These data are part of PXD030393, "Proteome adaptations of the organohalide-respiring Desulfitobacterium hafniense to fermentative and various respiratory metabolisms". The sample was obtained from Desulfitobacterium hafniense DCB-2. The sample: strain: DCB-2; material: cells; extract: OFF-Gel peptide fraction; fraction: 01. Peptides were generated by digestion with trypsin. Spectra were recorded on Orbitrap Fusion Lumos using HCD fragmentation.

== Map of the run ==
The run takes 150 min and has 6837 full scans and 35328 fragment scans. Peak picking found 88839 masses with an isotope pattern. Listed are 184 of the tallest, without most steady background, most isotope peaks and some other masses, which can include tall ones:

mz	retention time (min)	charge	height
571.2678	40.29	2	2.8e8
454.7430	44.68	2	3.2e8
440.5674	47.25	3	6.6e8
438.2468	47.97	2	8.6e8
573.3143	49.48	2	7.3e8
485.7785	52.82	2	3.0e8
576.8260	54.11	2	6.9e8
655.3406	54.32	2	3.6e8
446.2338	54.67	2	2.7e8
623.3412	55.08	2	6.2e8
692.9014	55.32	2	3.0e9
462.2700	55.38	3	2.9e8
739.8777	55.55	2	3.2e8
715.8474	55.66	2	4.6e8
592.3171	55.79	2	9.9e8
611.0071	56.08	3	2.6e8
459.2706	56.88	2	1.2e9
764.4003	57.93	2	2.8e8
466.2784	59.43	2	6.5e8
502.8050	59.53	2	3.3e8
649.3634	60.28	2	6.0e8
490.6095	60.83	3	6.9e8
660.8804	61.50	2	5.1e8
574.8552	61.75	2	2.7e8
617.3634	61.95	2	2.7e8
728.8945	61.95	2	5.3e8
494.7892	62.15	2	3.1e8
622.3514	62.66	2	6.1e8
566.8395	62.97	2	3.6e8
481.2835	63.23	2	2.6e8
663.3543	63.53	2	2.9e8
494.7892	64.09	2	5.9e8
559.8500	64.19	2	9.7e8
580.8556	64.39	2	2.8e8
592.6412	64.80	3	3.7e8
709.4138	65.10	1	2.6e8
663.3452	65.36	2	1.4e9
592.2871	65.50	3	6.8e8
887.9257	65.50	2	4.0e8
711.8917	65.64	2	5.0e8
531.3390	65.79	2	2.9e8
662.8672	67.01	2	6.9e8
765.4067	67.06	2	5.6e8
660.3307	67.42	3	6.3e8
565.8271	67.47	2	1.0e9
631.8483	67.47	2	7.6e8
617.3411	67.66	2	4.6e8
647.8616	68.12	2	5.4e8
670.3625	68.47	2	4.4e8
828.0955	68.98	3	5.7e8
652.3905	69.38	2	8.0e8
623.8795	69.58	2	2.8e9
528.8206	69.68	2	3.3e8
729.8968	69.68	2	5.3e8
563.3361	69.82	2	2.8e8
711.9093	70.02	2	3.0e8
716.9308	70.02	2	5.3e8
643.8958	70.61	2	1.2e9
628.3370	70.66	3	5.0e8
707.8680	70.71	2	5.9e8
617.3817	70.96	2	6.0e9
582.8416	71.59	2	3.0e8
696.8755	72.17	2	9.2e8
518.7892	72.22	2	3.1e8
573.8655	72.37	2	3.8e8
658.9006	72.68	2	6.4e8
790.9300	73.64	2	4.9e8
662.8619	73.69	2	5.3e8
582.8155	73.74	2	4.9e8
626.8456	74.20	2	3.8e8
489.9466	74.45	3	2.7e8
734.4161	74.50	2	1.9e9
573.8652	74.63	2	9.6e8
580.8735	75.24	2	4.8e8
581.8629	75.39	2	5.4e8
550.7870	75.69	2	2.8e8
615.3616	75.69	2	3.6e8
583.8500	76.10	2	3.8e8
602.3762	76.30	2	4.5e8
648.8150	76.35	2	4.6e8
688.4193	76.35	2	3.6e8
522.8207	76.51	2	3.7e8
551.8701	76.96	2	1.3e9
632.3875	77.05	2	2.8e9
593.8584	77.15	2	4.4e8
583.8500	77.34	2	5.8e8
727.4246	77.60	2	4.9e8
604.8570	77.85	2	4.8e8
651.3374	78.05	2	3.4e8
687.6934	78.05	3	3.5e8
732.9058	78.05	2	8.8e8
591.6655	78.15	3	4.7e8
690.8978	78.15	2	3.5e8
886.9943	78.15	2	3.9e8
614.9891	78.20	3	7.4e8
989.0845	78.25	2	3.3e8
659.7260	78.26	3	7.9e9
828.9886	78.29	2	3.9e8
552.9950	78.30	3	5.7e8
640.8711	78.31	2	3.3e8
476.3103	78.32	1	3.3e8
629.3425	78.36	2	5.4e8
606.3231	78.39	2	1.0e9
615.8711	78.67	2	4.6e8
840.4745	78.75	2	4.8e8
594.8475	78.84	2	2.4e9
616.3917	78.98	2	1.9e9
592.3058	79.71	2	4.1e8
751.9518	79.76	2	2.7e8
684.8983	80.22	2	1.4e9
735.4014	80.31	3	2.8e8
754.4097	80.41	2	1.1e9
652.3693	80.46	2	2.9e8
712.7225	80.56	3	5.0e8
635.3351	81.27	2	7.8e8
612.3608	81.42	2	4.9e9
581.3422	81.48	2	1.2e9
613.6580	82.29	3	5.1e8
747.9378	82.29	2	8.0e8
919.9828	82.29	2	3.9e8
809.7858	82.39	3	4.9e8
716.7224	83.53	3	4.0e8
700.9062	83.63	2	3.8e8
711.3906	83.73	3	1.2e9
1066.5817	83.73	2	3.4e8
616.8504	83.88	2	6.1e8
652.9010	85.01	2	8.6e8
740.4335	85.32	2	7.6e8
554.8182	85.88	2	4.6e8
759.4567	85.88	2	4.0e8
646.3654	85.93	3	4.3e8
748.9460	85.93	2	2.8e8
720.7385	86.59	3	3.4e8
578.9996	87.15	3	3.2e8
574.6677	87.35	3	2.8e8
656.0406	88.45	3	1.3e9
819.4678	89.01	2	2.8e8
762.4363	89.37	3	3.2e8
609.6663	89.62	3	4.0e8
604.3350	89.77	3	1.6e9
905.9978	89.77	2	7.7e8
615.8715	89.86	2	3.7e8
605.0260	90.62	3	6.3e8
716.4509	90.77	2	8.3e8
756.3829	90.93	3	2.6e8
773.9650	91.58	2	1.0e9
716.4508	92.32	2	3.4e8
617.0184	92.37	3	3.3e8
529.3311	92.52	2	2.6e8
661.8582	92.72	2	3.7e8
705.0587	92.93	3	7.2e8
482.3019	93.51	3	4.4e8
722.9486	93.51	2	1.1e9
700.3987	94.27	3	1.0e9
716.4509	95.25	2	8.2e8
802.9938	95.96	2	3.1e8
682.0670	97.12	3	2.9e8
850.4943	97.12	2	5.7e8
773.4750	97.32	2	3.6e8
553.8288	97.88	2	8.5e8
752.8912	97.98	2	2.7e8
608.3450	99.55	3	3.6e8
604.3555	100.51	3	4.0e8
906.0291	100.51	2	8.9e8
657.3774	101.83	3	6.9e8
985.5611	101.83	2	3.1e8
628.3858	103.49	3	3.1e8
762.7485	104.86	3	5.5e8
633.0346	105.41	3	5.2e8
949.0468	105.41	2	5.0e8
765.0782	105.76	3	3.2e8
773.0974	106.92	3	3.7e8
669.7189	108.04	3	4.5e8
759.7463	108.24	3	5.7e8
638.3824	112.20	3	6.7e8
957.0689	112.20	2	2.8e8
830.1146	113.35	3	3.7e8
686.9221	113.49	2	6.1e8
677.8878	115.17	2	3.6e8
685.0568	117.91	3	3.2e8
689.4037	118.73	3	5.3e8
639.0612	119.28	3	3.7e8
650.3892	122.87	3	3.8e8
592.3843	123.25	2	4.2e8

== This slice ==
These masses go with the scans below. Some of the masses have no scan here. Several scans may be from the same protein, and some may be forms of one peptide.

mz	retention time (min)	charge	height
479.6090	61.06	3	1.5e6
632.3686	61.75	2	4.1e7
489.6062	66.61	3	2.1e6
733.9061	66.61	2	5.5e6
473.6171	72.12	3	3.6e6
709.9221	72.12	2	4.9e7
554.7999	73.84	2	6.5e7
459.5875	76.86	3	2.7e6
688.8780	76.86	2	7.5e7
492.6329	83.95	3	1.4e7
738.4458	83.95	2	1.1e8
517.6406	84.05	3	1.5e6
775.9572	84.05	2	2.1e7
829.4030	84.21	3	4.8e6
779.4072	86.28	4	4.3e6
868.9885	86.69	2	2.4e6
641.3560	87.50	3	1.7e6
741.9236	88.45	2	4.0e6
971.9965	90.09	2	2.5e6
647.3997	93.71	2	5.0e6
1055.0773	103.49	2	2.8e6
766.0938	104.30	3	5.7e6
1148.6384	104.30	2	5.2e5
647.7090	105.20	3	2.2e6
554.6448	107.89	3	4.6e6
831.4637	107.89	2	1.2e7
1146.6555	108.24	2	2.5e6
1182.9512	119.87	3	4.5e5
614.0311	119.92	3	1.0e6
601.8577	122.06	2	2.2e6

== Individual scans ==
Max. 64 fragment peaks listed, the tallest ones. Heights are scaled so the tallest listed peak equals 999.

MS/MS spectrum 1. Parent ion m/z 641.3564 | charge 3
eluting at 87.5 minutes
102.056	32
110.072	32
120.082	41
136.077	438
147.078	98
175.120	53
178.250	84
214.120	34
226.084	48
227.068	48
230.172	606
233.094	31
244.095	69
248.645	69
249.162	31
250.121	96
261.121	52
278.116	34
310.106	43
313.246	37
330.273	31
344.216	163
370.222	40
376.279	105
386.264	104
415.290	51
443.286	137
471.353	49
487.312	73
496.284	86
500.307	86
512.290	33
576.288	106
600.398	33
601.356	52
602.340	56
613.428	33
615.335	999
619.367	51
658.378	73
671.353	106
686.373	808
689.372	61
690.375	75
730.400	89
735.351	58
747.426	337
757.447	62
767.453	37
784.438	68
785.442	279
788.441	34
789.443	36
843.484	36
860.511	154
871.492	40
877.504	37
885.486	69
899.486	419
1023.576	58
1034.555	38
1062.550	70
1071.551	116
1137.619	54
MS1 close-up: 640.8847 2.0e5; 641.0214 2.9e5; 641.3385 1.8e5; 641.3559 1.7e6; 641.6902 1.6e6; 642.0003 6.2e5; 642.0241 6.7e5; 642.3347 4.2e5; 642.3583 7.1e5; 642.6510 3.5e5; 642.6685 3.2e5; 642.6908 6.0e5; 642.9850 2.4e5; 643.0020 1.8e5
Likeliest peptide: (+229.16)-NVGDAVNYIK(+229.16)ENQ [confident, 99%]
Explained peaks: {"b4": 615.335, "b5": 686.373, "cleaved tag": 230.172, "immonium Y": 136.077, "b7": 899.486, "y4": 747.426, "b6": 785.442, "b1": 344.216, "y5": 860.511, "b2": 443.286, "y1": 147.078, "internal-NY-CO": 250.121, "y4-NH3": 730.400, "b3": 500.307, "internal-K(+229.16)E": 487.312, "a5": 658.378, "b8": 1062.550, "y2-NH3": 244.095, "a6": 757.447, "y6": 1023.576, "y7": 1137.619, "y2": 261.121, "internal-K(+229.16)EN": 601.356, "a2": 415.290, "internal-IK(+229.16)": 471.353, "a7": 871.492, "a8": 1034.555, "y5-NH3": 843.484, "internal-VN": 214.120, "internal-NY": 278.116, "y6^2+": 512.290, "internal-IK(+229.16)E": 600.398, "immonium E": 102.056}

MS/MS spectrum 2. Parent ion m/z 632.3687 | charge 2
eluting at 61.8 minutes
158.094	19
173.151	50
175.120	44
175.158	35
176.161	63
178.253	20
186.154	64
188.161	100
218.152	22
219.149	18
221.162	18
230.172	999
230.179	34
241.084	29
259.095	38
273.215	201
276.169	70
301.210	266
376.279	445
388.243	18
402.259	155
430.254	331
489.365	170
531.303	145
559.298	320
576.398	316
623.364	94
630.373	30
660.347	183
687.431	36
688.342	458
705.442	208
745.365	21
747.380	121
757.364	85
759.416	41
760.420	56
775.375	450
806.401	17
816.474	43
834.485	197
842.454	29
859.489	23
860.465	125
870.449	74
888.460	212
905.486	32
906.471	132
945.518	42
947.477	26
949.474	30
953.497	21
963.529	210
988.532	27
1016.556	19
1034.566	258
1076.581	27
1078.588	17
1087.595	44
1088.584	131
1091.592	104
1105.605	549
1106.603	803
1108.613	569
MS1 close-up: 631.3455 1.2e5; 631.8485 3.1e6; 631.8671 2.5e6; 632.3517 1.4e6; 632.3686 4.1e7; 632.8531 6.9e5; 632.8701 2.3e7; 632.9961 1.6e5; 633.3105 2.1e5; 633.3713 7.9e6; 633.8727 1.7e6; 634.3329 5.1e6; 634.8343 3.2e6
Likeliest peptide: (+229.16)-AEEESLK(+229.16) [confident, 99%]
Explained peaks: {"cleaved tag": 230.172, "b4": 688.342, "b5": 775.375, "y1": 376.279, "b2": 430.254, "b3": 559.298, "y3": 576.398, "b1": 301.210, "b6": 888.460, "y6": 963.529, "y4": 705.442, "a1": 273.215, "y5": 834.485, "a4": 660.347, "y2": 489.365, "a2": 402.259, "a3": 531.303, "a6": 860.465, "a5": 747.380, "p-H2O^2+": 623.364, "b5-H2O": 757.364, "b6-H2O": 870.449, "y5-H2O": 816.474, "y6-H2O": 945.518, "internal-EE": 259.095, "y4-H2O": 687.431, "internal-EE-H2O": 241.084}

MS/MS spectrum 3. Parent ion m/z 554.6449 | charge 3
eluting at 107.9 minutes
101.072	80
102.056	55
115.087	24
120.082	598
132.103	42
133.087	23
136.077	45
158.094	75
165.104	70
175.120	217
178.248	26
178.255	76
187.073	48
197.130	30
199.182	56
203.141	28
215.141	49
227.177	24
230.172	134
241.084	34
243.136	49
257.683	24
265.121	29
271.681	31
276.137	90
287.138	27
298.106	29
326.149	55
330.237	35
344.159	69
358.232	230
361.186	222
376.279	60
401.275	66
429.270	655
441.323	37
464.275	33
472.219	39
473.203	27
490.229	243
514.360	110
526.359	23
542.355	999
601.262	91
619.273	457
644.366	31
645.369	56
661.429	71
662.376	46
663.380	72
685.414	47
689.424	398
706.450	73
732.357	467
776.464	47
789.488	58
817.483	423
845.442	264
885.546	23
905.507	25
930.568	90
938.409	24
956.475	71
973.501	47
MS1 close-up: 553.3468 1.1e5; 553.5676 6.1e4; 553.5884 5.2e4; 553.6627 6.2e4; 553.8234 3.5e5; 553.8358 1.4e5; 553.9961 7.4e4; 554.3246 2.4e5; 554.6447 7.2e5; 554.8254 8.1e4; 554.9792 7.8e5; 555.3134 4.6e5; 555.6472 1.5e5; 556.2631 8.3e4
Likeliest peptide: (+229.16)-QALFQLIEEGER [confident, 99%]
Explained peaks: {"b3": 542.355, "b2": 429.270, "immonium F": 120.082, "y6": 732.357, "y5": 619.273, "b5": 817.483, "b4": 689.424, "y7": 845.442, "y4": 490.229, "b1": 358.232, "y3": 361.186, "y1": 175.120, "cleaved tag": 230.172, "a3": 514.360, "y5-H2O": 601.262, "internal-FQ": 276.137, "b6": 930.568, "immonium Q": 101.072, "y1-NH3": 158.094, "a4": 661.429, "y8-NH3": 956.475, "y3-NH3": 344.159, "a2": 401.275, "a5": 789.488, "internal-LI-CO": 199.182, "immonium E": 102.056, "internal-IE-CO": 215.141, "internal-IE": 243.136, "internal-EG": 187.073, "y8": 973.501, "y4-H2O": 472.219, "a1": 330.237, "y2-NH3": 287.138, "y4-NH3": 473.203, "internal-LI": 227.177}

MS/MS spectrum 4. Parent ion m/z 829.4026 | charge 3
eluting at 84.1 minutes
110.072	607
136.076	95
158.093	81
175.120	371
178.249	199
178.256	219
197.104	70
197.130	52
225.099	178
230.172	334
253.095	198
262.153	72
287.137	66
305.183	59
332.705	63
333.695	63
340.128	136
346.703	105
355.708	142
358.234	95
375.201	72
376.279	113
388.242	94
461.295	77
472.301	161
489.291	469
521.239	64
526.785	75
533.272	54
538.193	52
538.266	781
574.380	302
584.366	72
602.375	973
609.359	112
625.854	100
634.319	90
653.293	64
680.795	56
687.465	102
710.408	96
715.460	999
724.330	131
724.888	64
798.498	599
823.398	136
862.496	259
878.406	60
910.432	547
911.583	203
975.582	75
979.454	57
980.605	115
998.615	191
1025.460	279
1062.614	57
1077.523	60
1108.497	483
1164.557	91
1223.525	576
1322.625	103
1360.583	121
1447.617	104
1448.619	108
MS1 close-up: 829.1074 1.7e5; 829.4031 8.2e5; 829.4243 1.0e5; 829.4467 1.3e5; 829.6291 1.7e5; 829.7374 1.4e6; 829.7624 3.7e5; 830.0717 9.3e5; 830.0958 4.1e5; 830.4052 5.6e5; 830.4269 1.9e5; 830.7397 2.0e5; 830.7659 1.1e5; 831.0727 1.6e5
Likeliest peptide: (+229.16)-GTTILM(+15.99)ISHDM(+15.99)DSVADYAER [confident, 99%]
Explained peaks: {"b5": 715.460, "b4": 602.375, "y4": 538.266, "immonium H": 110.072, "b6-CH4SO": 798.498, "y11-CH4SO": 1223.525, "y8": 910.432, "y10-CH4SO": 1108.497, "b3": 489.291, "y1": 175.120, "cleaved tag": 230.172, "a4": 574.380, "y9": 1025.460, "b6": 862.496, "b7-CH4SO": 911.583, "internal-HD": 253.095, "b8-CH4SO": 998.615, "internal-SH": 225.099, "y7": 823.398, "internal-SHD": 340.128, "y6": 724.330, "y12-CH4SO": 1360.583, "y13-CH4SO 13C": 1448.619, "y13-CH4SO": 1447.617, "a5": 687.465, "immonium Y": 136.076, "b2": 388.242, "y1-NH3": 158.093, "a3": 461.295, "b7": 975.582, "b4-H2O": 584.366, "y3": 375.201, "internal-SH-CO": 197.104, "y2-NH3": 287.137, "y4-NH3": 521.239, "y5": 653.293, "b8": 1062.614}

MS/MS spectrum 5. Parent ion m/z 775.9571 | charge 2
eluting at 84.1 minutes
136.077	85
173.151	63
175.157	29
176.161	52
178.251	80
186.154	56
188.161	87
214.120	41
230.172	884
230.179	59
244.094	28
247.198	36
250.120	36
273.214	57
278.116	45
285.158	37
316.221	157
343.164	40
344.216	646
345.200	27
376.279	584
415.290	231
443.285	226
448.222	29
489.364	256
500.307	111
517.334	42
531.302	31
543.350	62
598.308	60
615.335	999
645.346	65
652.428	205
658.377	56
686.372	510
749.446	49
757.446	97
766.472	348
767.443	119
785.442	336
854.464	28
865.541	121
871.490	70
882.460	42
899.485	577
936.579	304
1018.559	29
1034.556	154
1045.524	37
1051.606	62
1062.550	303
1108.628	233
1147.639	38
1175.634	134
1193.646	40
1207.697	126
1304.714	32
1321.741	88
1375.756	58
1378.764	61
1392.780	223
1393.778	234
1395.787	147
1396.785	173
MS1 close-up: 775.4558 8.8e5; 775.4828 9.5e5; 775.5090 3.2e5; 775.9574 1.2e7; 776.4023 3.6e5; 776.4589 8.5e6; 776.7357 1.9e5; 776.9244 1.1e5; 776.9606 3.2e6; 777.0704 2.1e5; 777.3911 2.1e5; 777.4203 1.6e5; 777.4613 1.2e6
Compared with scan 1, the neutral mass is about 371.15 Da lighter. Shared peaks include scan 1's b1, b2, b3, b4, b5, b6, b7 and b8. Shifted by that mass: that scan's y4 to 376.279 (y1 here), y5 to 489.364 (y2 here), y6 to 652.428 (y3 here), y7 to 766.472 (y4 here).
Likeliest peptide: (+229.16)-NVGDAVNYIK(+229.16) [confident, 99%]
Explained peaks: {"b4": 615.335, "cleaved tag": 230.172, "b1": 344.216, "y1": 376.279, "b7": 899.485, "b5": 686.372, "y4": 766.472, "b6": 785.442, "y6": 936.579, "b8": 1062.550, "y2": 489.364, "y8": 1108.628, "a2": 415.290, "b2": 443.285, "y3": 652.428, "a1": 316.221, "a8": 1034.556, "b9": 1175.634, "y9": 1207.697, "y5": 865.541, "p-NH3^2+": 767.443, "b3": 500.307, "a6": 757.446, "immonium Y": 136.077, "a7": 871.490, "y7": 1051.606, "b4-NH3": 598.308, "a5": 658.377, "y4-NH3": 749.446, "internal-NY": 278.116, "b7-NH3": 882.460, "internal-VN": 214.120, "internal-VGDA": 343.164, "a9": 1147.639, "b8-NH3": 1045.524, "internal-AVN": 285.158, "internal-NY-CO": 250.120, "internal-AVNY": 448.222, "internal-GDA": 244.094}

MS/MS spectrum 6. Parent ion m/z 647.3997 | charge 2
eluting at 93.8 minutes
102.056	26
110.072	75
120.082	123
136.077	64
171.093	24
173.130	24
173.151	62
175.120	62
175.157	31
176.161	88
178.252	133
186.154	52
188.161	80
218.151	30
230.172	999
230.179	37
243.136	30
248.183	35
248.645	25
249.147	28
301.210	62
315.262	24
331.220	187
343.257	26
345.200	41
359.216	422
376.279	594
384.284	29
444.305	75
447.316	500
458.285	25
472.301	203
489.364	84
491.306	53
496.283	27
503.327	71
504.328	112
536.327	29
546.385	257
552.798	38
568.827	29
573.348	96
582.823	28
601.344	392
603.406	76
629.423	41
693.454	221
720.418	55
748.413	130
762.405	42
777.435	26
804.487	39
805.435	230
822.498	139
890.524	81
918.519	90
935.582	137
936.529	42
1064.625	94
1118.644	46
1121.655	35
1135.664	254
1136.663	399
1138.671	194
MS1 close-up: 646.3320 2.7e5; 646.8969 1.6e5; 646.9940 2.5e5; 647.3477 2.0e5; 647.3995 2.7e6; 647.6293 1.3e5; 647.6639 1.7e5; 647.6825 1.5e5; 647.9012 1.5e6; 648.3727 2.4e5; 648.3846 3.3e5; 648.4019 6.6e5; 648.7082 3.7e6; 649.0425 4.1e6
Likeliest peptide: (+229.16)-ELEFGLK(+229.16) [confident, 99%]
Explained peaks: {"cleaved tag": 230.172, "y1": 376.279, "b1": 359.216, "b3": 601.344, "y3": 546.385, "b5": 805.435, "y4": 693.454, "b2": 472.301, "a1": 331.220, "y5": 822.498, "y6": 935.582, "b4": 748.413, "immonium F": 120.082, "a3": 573.348, "b6": 918.519, "y2": 489.364, "a6": 890.524, "a2": 444.305, "a4": 720.418, "y5-H2O": 804.487, "internal-LE": 243.136, "a5": 777.435, "immonium E": 102.056}

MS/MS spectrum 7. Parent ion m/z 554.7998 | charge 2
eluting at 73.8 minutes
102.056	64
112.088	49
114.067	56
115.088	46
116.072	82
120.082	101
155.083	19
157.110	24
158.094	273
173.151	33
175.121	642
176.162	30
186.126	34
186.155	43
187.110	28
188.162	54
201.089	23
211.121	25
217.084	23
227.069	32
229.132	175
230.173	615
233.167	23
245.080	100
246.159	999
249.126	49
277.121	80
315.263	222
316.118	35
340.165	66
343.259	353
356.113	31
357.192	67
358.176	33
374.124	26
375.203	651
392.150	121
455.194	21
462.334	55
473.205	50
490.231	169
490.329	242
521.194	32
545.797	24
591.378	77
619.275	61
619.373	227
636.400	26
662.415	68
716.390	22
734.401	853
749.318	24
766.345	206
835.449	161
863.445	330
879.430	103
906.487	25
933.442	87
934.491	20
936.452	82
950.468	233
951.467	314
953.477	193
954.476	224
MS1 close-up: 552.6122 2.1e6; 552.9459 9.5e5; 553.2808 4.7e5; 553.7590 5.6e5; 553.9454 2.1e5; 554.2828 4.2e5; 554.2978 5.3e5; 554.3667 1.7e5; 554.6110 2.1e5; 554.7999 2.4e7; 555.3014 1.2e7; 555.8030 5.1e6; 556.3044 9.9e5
Likeliest peptide: (+229.16)-LFEDEAR [confident, 99%]
Explained peaks: {"y2": 246.159, "b4": 734.401, "y3": 375.203, "y1": 175.121, "cleaved tag": 230.173, "b1": 343.259, "b5": 863.445, "y1-NH3": 158.094, "b2": 490.329, "b3": 619.373, "a1": 315.263, "y6": 766.345, "y2-NH3": 229.132, "y4": 490.231, "a5": 835.449, "internal-FED": 392.150, "immonium F": 120.082, "internal-ED": 245.080, "internal-FE": 277.121, "a3": 591.378, "y3-H2O": 357.192, "immonium E": 102.056, "y5": 619.275, "a2": 462.334, "y4-NH3": 473.205, "immonium R-NH3": 112.088, "internal-FE-CO": 249.126, "internal-DEA": 316.118, "y3-NH3": 358.176, "internal-ED-H2O": 227.069, "internal-FEDE": 521.194, "internal-EDE-H2O": 356.113, "internal-EDE": 374.124, "a6": 906.487, "y1-H2O": 157.110, "y6-NH3": 749.318, "p-H2O^2+": 545.797, "internal-ED-CO": 217.084, "internal-EA": 201.089, "b4-H2O": 716.390, "b6": 934.491}

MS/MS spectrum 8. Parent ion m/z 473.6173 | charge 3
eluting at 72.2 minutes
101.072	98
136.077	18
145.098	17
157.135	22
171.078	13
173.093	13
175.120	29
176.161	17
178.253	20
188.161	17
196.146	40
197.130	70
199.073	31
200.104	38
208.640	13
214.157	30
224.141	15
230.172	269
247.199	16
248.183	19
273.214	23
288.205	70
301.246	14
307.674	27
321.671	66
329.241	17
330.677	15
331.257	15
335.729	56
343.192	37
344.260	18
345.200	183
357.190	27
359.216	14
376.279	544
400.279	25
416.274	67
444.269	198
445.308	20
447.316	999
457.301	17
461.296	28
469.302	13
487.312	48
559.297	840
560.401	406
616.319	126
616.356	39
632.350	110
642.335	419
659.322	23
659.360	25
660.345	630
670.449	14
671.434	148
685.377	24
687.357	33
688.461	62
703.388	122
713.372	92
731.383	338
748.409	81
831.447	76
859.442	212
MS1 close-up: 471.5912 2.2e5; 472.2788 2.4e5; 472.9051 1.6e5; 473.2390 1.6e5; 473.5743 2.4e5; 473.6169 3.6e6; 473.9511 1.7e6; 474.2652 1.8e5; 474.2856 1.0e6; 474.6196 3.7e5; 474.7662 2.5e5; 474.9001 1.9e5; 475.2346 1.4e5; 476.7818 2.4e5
Likeliest peptide: (+229.16)-DVDTAQLAK(+229.16) [confident, 99%]
Explained peaks: {"y2": 447.316, "b3": 559.297, "b4": 660.345, "y1": 376.279, "b4-H2O": 642.335, "y3": 560.401, "b5": 731.383, "cleaved tag": 230.172, "b6": 859.442, "b2": 444.269, "b1": 345.200, "y4-NH3": 671.434, "a5": 703.388, "a4": 632.350, "immonium Q": 101.072, "b5-H2O": 713.372, "a6": 831.447, "a2": 416.274, "y4": 688.461, "internal-AQ": 200.104, "internal-TA-CO": 145.098, "y4-H2O": 670.449, "internal-TA": 173.093}

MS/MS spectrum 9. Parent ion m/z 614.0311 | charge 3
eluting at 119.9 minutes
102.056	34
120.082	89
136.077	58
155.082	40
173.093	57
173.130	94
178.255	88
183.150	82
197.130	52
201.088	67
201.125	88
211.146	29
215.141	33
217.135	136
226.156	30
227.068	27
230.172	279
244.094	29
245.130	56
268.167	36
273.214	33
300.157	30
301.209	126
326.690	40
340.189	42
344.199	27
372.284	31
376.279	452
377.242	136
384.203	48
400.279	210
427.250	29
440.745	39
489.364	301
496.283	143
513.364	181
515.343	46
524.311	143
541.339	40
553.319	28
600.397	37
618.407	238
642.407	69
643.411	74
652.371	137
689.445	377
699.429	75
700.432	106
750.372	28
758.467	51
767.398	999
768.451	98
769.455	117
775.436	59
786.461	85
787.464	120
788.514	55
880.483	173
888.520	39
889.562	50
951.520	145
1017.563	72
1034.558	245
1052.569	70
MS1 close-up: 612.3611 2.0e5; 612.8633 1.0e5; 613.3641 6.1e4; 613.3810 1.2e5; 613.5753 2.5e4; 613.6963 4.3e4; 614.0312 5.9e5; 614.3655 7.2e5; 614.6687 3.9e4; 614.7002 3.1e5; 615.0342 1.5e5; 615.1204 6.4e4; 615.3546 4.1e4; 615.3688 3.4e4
Likeliest peptide: (+229.16)-FFQDIATVAEIK(+229.16) [confident, 99%]
Explained peaks: {"b4": 767.398, "y1": 376.279, "y4": 689.445, "y2": 489.364, "cleaved tag": 230.172, "b7-H2O": 1034.558, "y3": 618.407, "b5": 880.483, "b6": 951.520, "b2": 524.311, "b3": 652.371, "b1": 377.242, "internal-TV-CO": 173.130, "immonium F": 120.082, "internal-TV": 201.125, "b7": 1052.569, "internal-AE": 201.088, "internal-AT": 173.093, "y5": 788.514, "y6": 889.562, "internal-AT-H2O": 155.082, "y3-H2O": 600.397, "immonium E": 102.056, "internal-DIA": 300.157, "internal-QD": 244.094, "b4-NH3": 750.372}

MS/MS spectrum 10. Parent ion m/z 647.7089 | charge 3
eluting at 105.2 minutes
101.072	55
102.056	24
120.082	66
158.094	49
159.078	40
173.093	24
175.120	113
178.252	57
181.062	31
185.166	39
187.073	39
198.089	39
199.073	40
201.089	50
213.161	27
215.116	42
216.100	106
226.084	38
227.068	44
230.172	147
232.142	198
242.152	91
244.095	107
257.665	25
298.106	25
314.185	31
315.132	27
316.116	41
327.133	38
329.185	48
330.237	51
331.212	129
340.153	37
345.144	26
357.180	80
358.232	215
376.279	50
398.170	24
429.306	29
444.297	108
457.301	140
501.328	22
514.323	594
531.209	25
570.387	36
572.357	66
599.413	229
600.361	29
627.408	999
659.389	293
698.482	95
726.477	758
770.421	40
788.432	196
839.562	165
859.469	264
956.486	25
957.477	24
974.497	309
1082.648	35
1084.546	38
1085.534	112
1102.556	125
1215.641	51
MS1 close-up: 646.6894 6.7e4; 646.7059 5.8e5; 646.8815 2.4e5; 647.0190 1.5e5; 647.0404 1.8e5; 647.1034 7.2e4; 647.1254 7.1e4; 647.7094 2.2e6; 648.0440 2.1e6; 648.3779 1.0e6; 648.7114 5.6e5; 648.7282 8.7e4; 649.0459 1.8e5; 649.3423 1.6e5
Likeliest peptide: (+229.16)-QVGLVLQDAESQIVGR [confident, 99%]
Explained peaks: {"b4": 627.408, "b5": 726.477, "b3": 514.323, "y9": 974.497, "y6": 659.389, "y8": 859.469, "a4": 599.413, "b1": 358.232, "y2": 232.142, "y7": 788.432, "b6": 839.562, "cleaved tag": 230.172, "b2": 457.301, "y3": 331.212, "y10": 1102.556, "y1": 175.120, "y10-NH3": 1085.534, "y4": 444.297, "internal-QD": 244.095, "internal-SQ": 216.100, "a5": 698.482, "internal-LQ": 242.152, "internal-LQD": 357.180, "y5": 572.357, "immonium Q": 101.072, "a1": 330.237, "y11": 1215.641, "internal-AE": 201.089, "y1-NH3": 158.094, "internal-SQI": 329.185, "y2-NH3": 215.116, "internal-DAE": 316.116, "y7-H2O": 770.421, "internal-DA-CO": 159.078, "internal-LV-CO": 185.166, "internal-SQ-H2O": 198.089, "internal-DA": 187.073, "internal-ESQ-H2O": 327.133, "y10-H2O": 1084.546, "b8": 1082.648, "y3-NH3": 314.185, "a2": 429.306, "internal-QDA": 315.132, "internal-LV": 213.161, "internal-ESQ": 345.144, "internal-DAE-H2O": 298.106, "y9-H2O": 956.486, "immonium E": 102.056, "y9-NH3": 957.477, "internal-AE-CO": 173.093}

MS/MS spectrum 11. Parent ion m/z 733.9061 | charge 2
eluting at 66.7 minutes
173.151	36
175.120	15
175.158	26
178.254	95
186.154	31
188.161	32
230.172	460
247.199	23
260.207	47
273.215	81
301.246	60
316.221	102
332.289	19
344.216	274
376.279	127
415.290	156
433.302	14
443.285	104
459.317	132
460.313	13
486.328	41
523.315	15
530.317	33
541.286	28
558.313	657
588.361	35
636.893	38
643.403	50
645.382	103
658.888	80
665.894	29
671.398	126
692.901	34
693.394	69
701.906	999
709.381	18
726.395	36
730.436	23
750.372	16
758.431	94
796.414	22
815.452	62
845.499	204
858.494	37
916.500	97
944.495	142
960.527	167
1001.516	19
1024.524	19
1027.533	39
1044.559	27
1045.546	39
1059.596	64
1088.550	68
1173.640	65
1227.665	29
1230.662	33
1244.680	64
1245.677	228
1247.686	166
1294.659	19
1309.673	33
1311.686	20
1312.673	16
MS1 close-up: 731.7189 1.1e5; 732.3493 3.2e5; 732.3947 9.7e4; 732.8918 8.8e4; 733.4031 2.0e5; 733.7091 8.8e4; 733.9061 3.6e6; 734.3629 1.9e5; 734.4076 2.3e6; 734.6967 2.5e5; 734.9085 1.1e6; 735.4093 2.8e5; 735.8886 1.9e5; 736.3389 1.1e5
Likeliest peptide: (+229.16)-NVDISGEM(+15.99)K(+229.16) [confident, 99%]
Explained peaks: {"p-CH4SO^2+": 701.906, "b3": 558.313, "cleaved tag": 230.172, "b1": 344.216, "y6-CH4SO": 845.499, "y7-CH4SO": 960.527, "a2": 415.290, "b7": 944.495, "y2-CH4SO": 459.317, "y1": 376.279, "b4": 671.398, "b2": 443.285, "y4-CH4SO": 645.382, "a1": 316.221, "a7": 916.500, "b5": 758.431, "y8-CH4SO": 1059.596, "b6": 815.452, "a4": 643.403, "b8-CH4SO": 1027.533, "y3-CH4SO": 588.361, "a3": 530.317, "b3-NH3": 541.286, "a5": 730.436, "y5": 796.414, "y7": 1024.524, "y4": 709.381, "y2": 523.315}

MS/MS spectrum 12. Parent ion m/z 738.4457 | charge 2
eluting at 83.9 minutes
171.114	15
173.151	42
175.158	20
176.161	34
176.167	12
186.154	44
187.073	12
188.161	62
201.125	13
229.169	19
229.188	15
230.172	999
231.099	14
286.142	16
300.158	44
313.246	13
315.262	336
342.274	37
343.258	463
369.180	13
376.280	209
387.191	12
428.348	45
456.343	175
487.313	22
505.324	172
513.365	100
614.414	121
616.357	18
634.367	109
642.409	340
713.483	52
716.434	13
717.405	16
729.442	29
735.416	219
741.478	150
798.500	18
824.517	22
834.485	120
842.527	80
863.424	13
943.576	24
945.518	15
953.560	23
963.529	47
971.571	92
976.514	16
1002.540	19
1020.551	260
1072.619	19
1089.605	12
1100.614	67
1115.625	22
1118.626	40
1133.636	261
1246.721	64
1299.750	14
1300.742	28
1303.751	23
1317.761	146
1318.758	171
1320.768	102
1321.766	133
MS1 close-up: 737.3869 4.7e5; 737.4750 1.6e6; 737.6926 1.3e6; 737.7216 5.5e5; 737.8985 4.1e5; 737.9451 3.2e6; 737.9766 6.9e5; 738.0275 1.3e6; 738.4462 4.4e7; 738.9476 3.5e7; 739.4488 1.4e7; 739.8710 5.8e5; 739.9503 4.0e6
Likeliest peptide: (+229.16)-IIGEVTEEK(+229.16) [confident, 99%]
Explained peaks: {"cleaved tag": 230.172, "b1": 343.258, "b4": 642.409, "a1": 315.262, "y8": 1133.636, "y7": 1020.551, "y4": 735.416, "y1": 376.280, "b2": 456.343, "y2": 505.324, "b5": 741.478, "a4": 614.414, "y5": 834.485, "y3": 634.367, "b3": 513.365, "b7": 971.571, "b6": 842.527, "b8": 1100.614, "a5": 713.483, "y6": 963.529, "a2": 428.348, "internal-IGE": 300.158, "p-H2O^2+": 729.442, "a7": 943.576, "b7-H2O": 953.560, "y2-H2O": 487.313, "y8-H2O": 1115.625, "b6-H2O": 824.517, "y7-H2O": 1002.540, "a8": 1072.619, "y3-H2O": 616.357, "internal-GEV": 286.142, "y4-H2O": 717.405, "internal-IG": 171.114, "y6-H2O": 945.518, "internal-TE": 231.099, "internal-VT": 201.125, "internal-GE": 187.073, "internal-GEVT": 387.191}

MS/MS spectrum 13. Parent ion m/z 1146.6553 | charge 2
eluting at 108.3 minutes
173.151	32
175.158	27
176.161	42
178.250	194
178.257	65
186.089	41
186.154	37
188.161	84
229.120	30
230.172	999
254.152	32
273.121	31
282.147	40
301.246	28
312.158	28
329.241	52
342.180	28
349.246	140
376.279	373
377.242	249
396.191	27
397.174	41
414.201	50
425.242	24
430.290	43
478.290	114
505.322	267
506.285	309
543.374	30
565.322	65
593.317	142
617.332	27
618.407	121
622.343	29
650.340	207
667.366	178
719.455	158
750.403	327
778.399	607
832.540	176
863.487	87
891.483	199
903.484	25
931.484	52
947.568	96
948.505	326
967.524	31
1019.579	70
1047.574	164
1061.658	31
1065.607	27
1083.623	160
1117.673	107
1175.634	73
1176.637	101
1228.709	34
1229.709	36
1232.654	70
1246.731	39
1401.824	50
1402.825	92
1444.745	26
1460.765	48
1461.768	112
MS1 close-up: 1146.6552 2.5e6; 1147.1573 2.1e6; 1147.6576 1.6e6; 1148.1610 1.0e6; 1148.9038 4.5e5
Likeliest peptide: (+229.16)-FESGQIGVQGIDLTIEK(+229.16) [confident, 99%]
Explained peaks: {"cleaved tag": 230.172, "b5": 778.399, "y1": 376.279, "a5": 750.403, "b7": 948.505, "b2": 506.285, "y2": 505.322, "b1": 377.242, "b4": 650.340, "b6": 891.483, "y5": 832.540, "b8": 1047.574, "y4": 719.455, "b3": 593.317, "a1": 349.246, "y3": 618.407, "a2": 478.290, "y8": 1117.673, "b9 13C": 1176.637, "y6": 947.568, "a6": 863.487, "b9": 1175.634, "a8": 1019.579, "b10": 1232.654, "a3": 565.322, "b7-NH3": 931.484, "y11": 1401.824, "internal-QGID": 414.201, "b12": 1460.765, "internal-GQ": 186.089, "y9-NH3 13C": 1229.709, "y9-NH3": 1228.709, "internal-SGQ": 273.121, "internal-ID": 229.120, "a4": 622.343, "internal-GVQG": 342.180}

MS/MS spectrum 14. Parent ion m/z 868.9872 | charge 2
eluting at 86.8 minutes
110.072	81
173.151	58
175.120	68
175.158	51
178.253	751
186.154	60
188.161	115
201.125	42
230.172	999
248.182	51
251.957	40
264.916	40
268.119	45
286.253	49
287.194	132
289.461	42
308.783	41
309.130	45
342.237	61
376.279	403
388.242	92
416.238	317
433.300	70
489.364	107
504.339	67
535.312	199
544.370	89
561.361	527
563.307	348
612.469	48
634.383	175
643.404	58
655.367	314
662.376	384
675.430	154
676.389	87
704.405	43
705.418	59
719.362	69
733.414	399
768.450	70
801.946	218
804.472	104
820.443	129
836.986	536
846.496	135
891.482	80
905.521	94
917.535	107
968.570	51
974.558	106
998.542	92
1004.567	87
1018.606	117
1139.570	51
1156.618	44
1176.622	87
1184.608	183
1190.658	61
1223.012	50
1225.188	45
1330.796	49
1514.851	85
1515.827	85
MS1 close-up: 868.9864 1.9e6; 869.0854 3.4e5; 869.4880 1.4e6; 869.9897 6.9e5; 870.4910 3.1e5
Likeliest peptide: (+229.16)-GEFVALAGSN(+0.98)GAGK(+229.16) [confident, 99%]
Explained peaks: {"cleaved tag": 230.172, "y4": 561.361, "y1": 376.279, "b5": 733.414, "b4": 662.376, "b3": 563.307, "b2": 416.238, "a3": 535.312, "a4": 634.383, "b6": 846.496, "b1": 287.194, "y7": 820.443, "b7": 917.535, "b8": 974.558, "a2": 388.242, "y9": 1004.567, "y5": 676.389, "b10": 1176.622, "y8": 891.482, "y2": 433.300, "y3": 504.339, "a5": 705.418}

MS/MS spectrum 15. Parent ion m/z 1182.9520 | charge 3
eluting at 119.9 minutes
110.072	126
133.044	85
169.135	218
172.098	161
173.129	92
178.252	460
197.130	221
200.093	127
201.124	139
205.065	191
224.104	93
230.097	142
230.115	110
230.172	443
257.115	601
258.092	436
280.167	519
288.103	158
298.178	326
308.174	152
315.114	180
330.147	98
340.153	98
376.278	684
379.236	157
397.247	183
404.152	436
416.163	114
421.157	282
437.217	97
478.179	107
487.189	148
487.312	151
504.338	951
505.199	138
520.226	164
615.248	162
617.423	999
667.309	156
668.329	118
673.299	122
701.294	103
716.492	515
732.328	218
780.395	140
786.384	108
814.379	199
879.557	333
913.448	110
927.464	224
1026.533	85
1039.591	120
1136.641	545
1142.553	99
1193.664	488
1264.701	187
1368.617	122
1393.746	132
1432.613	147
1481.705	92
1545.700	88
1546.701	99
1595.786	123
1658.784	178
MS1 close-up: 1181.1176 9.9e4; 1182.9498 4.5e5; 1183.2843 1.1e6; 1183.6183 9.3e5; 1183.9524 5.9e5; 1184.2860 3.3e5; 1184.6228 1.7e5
Likeliest peptide: unassigned

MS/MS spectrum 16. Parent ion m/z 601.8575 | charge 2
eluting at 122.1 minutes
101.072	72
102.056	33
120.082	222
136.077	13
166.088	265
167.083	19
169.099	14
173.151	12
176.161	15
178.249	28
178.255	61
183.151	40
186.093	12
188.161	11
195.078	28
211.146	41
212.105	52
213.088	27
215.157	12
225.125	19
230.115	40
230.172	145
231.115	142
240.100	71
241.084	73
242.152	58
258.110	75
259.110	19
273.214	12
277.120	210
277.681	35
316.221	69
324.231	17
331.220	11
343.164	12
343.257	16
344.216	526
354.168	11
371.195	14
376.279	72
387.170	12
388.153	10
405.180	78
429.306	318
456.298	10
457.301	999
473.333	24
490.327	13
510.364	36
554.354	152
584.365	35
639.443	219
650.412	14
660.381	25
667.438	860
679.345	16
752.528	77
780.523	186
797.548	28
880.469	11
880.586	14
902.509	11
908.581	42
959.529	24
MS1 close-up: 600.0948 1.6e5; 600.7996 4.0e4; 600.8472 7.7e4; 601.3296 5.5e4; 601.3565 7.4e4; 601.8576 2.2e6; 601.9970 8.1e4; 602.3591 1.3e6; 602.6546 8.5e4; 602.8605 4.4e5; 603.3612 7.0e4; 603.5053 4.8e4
Likeliest peptide: (+229.16)-NIPLLQEF [confident, 99%]
Explained peaks: {"b2": 457.301, "b4": 667.438, "b1": 344.216, "a2": 429.306, "y1": 166.088, "immonium F": 120.082, "a4": 639.443, "y2-H2O": 277.120, "b5": 780.523, "b3": 554.354, "cleaved tag": 230.172, "y3-H2O": 405.180, "a5": 752.528, "internal-QE": 258.110, "immonium Q": 101.072, "internal-QE-H2O": 240.100, "a1": 316.221, "internal-LQ": 242.152, "b6": 908.581, "internal-IP": 211.146, "internal-IP-CO": 183.151, "internal-QE-CO": 230.115, "immonium E": 102.056, "internal-IPL": 324.231, "a6": 880.586, "internal-LQE": 371.195, "b4-NH3": 650.412}

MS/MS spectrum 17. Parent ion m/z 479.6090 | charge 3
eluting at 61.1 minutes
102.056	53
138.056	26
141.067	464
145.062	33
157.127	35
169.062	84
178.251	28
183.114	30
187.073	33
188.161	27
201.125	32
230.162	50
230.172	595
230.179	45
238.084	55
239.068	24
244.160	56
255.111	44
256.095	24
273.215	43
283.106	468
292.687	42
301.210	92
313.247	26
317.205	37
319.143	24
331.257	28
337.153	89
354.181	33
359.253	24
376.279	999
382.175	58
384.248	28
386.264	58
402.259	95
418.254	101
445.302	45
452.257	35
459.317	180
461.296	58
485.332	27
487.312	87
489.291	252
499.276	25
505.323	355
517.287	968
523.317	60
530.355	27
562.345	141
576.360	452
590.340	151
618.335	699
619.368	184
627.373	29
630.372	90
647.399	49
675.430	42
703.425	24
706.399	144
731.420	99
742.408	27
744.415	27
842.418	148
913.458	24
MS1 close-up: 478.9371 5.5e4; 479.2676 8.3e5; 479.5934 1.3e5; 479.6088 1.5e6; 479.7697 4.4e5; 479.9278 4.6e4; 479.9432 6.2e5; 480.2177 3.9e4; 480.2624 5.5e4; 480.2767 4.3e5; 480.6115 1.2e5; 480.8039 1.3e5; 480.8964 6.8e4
Likeliest peptide: (+229.16)-STAELSGGEK(+229.16) [confident, 99%]
Explained peaks: {"y1": 376.279, "b4": 618.335, "cleaved tag": 230.172, "y2": 505.323, "b3": 489.291, "y4": 619.368, "a4": 590.340, "y5": 706.399, "y3": 562.345, "b2": 418.254, "b5": 731.420, "y2-H2O": 487.312, "a3": 461.296, "y2-H2O^2+": 244.160, "immonium E": 102.056, "b1": 317.205, "y1-NH3": 359.253, "a5": 703.425}

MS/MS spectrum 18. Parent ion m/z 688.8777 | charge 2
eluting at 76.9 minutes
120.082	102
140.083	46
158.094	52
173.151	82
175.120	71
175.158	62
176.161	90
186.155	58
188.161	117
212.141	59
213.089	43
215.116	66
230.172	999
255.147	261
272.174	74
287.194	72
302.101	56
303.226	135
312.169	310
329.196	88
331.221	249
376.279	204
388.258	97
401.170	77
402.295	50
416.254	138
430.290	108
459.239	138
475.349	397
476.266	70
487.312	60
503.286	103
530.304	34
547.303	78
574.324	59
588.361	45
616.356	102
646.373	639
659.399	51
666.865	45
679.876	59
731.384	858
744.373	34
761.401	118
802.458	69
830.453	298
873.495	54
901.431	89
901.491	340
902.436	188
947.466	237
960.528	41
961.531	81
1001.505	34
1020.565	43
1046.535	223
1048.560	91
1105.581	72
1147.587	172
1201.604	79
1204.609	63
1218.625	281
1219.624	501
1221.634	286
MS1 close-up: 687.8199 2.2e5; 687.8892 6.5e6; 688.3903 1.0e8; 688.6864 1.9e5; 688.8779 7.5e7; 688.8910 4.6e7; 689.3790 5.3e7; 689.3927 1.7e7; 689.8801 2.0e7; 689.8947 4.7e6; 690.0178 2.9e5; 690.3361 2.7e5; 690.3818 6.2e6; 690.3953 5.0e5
Likeliest peptide: (+229.16)-TVGEDVAFGPR [confident, 99%]
Explained peaks: {"cleaved tag": 230.172, "b5": 731.384, "y6": 646.373, "b7": 901.491, "y3-NH3": 312.169, "b6": 830.453, "y2-NH3": 255.147, "b1": 331.221, "y9": 947.466, "y10": 1046.535, "y4-NH3": 459.239, "a1": 303.226, "y7": 761.401, "b2": 430.290, "b4": 616.356, "immonium F": 120.082, "b8": 1048.560, "y3": 329.196, "y5": 547.303, "internal-VGED": 401.170, "y2": 272.174, "b9": 1105.581, "y1": 175.120, "y4": 476.266, "a6": 802.458, "b3": 487.312, "p-H2O^2+": 679.876, "internal-GED": 302.101, "a7": 873.495, "y1-NH3": 158.094, "a2": 402.295, "a4": 588.361, "a8": 1020.565, "y7-NH3": 744.373}

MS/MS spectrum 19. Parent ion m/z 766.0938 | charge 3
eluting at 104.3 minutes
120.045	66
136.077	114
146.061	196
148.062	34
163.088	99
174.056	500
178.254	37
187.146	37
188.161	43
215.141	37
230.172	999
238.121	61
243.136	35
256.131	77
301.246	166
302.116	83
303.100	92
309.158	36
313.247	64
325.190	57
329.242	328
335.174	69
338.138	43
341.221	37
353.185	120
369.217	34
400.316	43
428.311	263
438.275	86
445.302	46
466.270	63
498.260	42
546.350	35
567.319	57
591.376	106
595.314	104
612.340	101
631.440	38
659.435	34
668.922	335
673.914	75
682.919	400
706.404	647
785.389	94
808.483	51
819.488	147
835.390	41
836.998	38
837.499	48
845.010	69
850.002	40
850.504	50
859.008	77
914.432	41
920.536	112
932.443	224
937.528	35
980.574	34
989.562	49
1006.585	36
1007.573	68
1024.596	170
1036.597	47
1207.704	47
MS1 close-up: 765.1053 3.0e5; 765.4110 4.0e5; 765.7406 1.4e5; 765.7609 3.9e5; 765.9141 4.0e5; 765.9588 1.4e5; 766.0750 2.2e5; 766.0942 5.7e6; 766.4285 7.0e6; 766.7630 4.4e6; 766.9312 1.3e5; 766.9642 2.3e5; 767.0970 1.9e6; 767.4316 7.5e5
Likeliest peptide: (+229.16)-VVYDITSK(+229.16)PPGTIEW(+3.99)E [probable, 90%]
Explained peaks: {"cleaved tag": 230.172, "b4": 706.404, "b8^2+": 682.919, "b1": 329.242, "b2": 428.311, "y8": 932.443, "a1": 301.246, "b5": 819.488, "internal-PPGT": 353.185, "immonium Y": 136.077, "b6": 920.536, "b3": 591.376, "internal-PPGTIE": 595.314, "internal-PGT": 256.131, "b12^2+": 859.008, "b8-H2O^2+": 673.914, "b7": 1007.573, "internal-PPGTI": 466.270, "internal-PGT-H2O": 238.121, "b11^2+": 808.483, "b12-H2O^2+ 13C": 850.504, "b7-H2O": 989.562, "internal-SK(+229.16)": 445.302, "a2": 400.316, "y2": 338.138, "internal-PGTIE": 498.260, "y8-H2O": 914.432, "y7": 835.390, "b12-H2O^2+": 850.002, "internal-IT-CO": 187.146, "internal-IT": 215.141, "internal-TSK(+229.16)": 546.350, "internal-IE": 243.136, "y1": 148.062, "internal-PGTI": 369.217, "internal-ITSK(+229.16)": 659.435}

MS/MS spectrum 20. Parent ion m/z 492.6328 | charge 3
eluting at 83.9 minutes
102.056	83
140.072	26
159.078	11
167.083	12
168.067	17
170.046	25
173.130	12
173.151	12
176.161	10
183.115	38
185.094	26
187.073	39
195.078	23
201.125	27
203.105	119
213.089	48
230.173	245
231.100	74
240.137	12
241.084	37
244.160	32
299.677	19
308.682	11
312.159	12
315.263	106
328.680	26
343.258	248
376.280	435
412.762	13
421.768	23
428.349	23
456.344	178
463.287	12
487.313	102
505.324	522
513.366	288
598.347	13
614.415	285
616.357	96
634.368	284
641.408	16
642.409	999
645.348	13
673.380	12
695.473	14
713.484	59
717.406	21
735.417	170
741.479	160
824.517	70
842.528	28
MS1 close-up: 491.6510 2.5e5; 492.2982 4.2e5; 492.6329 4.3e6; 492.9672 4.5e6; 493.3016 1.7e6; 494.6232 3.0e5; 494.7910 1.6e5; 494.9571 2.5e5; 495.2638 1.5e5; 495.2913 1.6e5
Same neutral mass as scan 12, at another charge and at about the same time. The peaks in common include scan 12's b3, b4, b5, b6, y1, y2, y3 and y4.
Likeliest peptide: (+229.16)-IIGEVTEEK(+229.16) [confident, 99%]
Explained peaks: {"b4": 642.409, "y2": 505.324, "y1": 376.280, "b3": 513.366, "a4": 614.415, "y3": 634.368, "b1": 343.258, "cleaved tag": 230.173, "b2": 456.344, "y4": 735.417, "b5": 741.479, "internal-TE-CO": 203.105, "a1": 315.263, "y2-H2O": 487.313, "y3-H2O": 616.357, "immonium E": 102.056, "internal-TE": 231.100, "b6-H2O": 824.517, "a5": 713.484, "internal-TE-H2O": 213.089, "internal-GE": 187.073, "internal-VT-H2O": 183.115, "y2-H2O^2+": 244.160, "b6": 842.528, "internal-VT": 201.125, "a2": 428.349, "y4-H2O": 717.406, "internal-VT-CO": 173.130, "y3-H2O^2+": 308.682, "internal-GE-CO": 159.078}

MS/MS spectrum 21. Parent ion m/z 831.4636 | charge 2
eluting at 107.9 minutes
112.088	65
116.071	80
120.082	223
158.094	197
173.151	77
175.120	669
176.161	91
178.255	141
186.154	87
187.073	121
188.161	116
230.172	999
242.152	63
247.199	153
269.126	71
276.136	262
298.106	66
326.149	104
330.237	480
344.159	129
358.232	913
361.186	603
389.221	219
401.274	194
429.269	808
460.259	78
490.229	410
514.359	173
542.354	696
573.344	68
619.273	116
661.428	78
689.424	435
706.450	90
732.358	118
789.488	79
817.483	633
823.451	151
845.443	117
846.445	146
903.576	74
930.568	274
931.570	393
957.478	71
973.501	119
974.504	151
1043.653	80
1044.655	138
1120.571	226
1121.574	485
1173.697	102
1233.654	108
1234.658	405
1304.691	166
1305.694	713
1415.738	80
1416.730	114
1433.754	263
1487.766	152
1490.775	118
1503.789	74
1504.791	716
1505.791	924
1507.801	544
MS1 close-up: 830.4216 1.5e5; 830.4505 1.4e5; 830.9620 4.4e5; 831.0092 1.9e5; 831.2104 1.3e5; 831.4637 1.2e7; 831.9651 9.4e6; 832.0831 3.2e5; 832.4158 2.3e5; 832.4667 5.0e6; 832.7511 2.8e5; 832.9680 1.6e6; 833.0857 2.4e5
Same neutral mass as scan 3, in a different charge state and at about the same time. Shared peaks include that scan's b6, y1, y3, y4, y5, y6, y7 and y8.
Likeliest peptide: (+229.16)-QALFQLIEEGER [confident, 99%]
Explained peaks: {"cleaved tag": 230.172, "b1": 358.232, "b2": 429.269, "b3": 542.354, "y1": 175.120, "b5": 817.483, "y3": 361.186, "a1": 330.237, "b4": 689.424, "y4": 490.229, "b6": 930.568, "internal-FQ": 276.136, "y9": 1120.571, "immonium F": 120.082, "internal-LFQ": 389.221, "y1-NH3": 158.094, "a2": 401.274, "a3": 514.359, "y11": 1304.691, "y3-NH3": 344.159, "internal-EG": 187.073, "y8": 973.501, "y6": 732.358, "y7": 845.443, "y5": 619.273, "y10": 1233.654, "b7": 1043.653, "a5": 789.488, "internal-ALFQ": 460.259, "a4": 661.428, "immonium R-NH3": 112.088, "internal-QL": 242.152}

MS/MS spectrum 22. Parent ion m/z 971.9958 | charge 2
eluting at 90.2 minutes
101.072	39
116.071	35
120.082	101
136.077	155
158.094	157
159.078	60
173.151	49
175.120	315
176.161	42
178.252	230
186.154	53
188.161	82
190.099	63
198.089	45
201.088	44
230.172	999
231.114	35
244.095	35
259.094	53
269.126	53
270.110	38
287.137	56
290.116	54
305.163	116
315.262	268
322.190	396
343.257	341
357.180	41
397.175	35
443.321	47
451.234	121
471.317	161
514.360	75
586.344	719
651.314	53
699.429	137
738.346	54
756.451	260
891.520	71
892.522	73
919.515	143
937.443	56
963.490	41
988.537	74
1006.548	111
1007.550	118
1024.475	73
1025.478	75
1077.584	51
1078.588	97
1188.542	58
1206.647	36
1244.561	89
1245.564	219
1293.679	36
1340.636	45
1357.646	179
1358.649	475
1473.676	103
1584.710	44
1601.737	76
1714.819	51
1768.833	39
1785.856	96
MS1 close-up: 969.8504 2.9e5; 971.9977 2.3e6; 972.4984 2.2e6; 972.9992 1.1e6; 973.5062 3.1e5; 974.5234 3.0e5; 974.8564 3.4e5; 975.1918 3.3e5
Likeliest peptide: (+229.16)-LQDLGYSAQSAEEFR [confident, 99%]
Explained peaks: {"cleaved tag": 230.172, "b3": 586.344, "y2": 322.190, "b1": 343.257, "y1": 175.120, "a1": 315.262, "b5": 756.451, "y12": 1357.646, "b2": 471.317, "y1-NH3": 158.094, "immonium Y": 136.077, "b6": 919.515, "b4": 699.429, "y3": 451.234, "b7 13C": 1007.550, "y2-NH3": 305.163, "b7": 1006.548, "immonium F": 120.082, "y11": 1244.561, "y9 13C": 1025.478, "b7-H2O": 988.537, "y9": 1024.475, "a6 13C": 892.522, "a6": 891.520, "internal-SA": 159.078, "internal-SAQ": 287.137, "y8": 937.443, "y6": 738.346, "internal-SAQ-H2O": 269.126, "y5": 651.314, "internal-EE": 259.094, "b8": 1077.584, "a2": 443.321, "internal-AE": 201.088, "p-NH3^2+": 963.490, "internal-QDL": 357.180, "immonium Q": 101.072, "internal-QD": 244.095}

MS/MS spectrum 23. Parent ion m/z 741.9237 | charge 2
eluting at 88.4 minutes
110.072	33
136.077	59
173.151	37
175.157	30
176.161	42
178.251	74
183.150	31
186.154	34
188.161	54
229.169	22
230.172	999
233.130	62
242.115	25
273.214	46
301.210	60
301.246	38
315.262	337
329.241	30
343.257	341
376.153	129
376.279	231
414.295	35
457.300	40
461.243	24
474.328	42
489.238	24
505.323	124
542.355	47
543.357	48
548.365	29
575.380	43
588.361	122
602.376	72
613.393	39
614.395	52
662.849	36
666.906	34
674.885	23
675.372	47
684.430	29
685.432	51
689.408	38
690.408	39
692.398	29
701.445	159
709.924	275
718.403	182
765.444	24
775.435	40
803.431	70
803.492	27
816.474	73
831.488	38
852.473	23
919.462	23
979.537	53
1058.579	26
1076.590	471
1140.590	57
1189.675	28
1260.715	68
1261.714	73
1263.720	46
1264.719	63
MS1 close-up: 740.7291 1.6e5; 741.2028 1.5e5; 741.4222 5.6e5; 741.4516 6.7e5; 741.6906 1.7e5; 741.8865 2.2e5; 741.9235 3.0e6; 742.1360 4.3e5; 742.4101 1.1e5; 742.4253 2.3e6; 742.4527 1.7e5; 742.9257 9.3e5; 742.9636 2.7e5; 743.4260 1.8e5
Likeliest peptide: (+229.16)-LPYDLM(+15.99)EK(+229.16) [confident, 99%]
Explained peaks: {"cleaved tag": 230.172, "y7-CH4SO": 1076.590, "b1": 343.257, "a1": 315.262, "p-CH4SO^2+": 709.924, "y1": 376.279, "b4": 718.403, "y4-CH4SO": 701.445, "internal-PYD": 376.153, "y2": 505.323, "y3-CH4SO": 588.361, "y5-CH4SO": 816.474, "immonium Y": 136.077, "y7": 1140.590, "y6-CH4SO": 979.537, "a3": 575.380, "a4": 690.408, "b5": 831.488, "a5": 803.492, "y4": 765.444, "internal-PYDL": 489.238}

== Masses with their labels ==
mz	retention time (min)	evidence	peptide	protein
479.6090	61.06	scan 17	(+229.16)-STAELSGGEK(+229.16)	ABC transporter related (B8FSB6)
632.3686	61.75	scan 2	(+229.16)-AEEESLK(+229.16)	ABC transporter related (B8FSB6)
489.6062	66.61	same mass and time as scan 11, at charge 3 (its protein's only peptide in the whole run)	(+229.16)-NVDISGEM(+15.99)K(+229.16)	sepF (rests on one peptide)
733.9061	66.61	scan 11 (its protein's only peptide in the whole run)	(+229.16)-NVDISGEM(+15.99)K(+229.16)	sepF (rests on one peptide)
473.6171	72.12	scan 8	(+229.16)-DVDTAQLAK(+229.16)	ABC transporter related (B8FSB6)
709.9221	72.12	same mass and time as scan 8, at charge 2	(+229.16)-DVDTAQLAK(+229.16)	ABC transporter related (B8FSB6)
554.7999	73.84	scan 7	(+229.16)-LFEDEAR	guaA
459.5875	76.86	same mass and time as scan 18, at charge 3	(+229.16)-TVGEDVAFGPR	ABC transporter related (B8FSB6)
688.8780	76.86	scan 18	(+229.16)-TVGEDVAFGPR	ABC transporter related (B8FSB6)
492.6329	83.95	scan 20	(+229.16)-IIGEVTEEK(+229.16)	guaA
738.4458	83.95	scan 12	(+229.16)-IIGEVTEEK(+229.16)	guaA
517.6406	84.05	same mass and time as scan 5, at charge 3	(+229.16)-NVGDAVNYIK(+229.16)	acpP
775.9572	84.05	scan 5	(+229.16)-NVGDAVNYIK(+229.16)	acpP
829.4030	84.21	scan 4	(+229.16)-GTTILM(+15.99)ISHDM(+15.99)DSVADYAER	ABC transporter related (B8FSB6)
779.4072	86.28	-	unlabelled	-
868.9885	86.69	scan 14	(+229.16)-GEFVALAGSN(+0.98)GAGK(+229.16)	ABC transporter related (B8FSB6)
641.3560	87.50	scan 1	(+229.16)-NVGDAVNYIK(+229.16)ENQ	acpP
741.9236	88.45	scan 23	(+229.16)-LPYDLM(+15.99)EK(+229.16)	guaA
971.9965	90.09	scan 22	(+229.16)-LQDLGYSAQSAEEFR	ABC transporter related (B8FSB6)
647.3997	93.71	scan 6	(+229.16)-ELEFGLK(+229.16)	ABC transporter related (B8FSB6)
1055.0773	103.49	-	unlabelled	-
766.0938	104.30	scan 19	(+229.16)-VVYDITSK(+229.16)PPGTIEW(+3.99)E	guaA
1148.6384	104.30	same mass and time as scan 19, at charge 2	(+229.16)-VVYDITSK(+229.16)PPGTIEW(+3.99)E	guaA
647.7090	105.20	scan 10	(+229.16)-QVGLVLQDAESQIVGR	ABC transporter related (B8FSB6)
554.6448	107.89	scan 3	(+229.16)-QALFQLIEEGER	ABC transporter related (B8FSB6)
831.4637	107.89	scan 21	(+229.16)-QALFQLIEEGER	ABC transporter related (B8FSB6)
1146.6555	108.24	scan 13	(+229.16)-FESGQIGVQGIDLTIEK(+229.16)	ABC transporter related (B8FSB6)
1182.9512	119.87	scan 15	unlabelled	-
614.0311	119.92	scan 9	(+229.16)-FFQDIATVAEIK(+229.16)	TrpR like protein, YerC/YecD (B8FP15)
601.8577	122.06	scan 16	(+229.16)-NIPLLQEF	ABC transporter related (B8FSB6)

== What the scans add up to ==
- Scans 1 and 5: 2 peptides of Acyl carrier protein (acpP, B8FRS2). These scans cover residues 63-75 of its 75 residues.
- Scans 2, 3, 4, 6, 8, 10, 13, 14, 16, 17, 18, 21 and 22: 12 peptides of ABC transporter related (Dhaf_3888, B8FSB6). These scans cover residues 17-23, 86-112, 141-150, 235-242, 328-358, 385-393, 414-420, 502-521 and 563-589 of its 593 residues.
- Scans 7, 12, 19, 20 and 23: 4 peptides of GMP synthase [glutamine-hydrolyzing] (guaA, B8FNW7). These scans cover residues 306-312, 397-405, 473-480 and 495-510 of its 510 residues.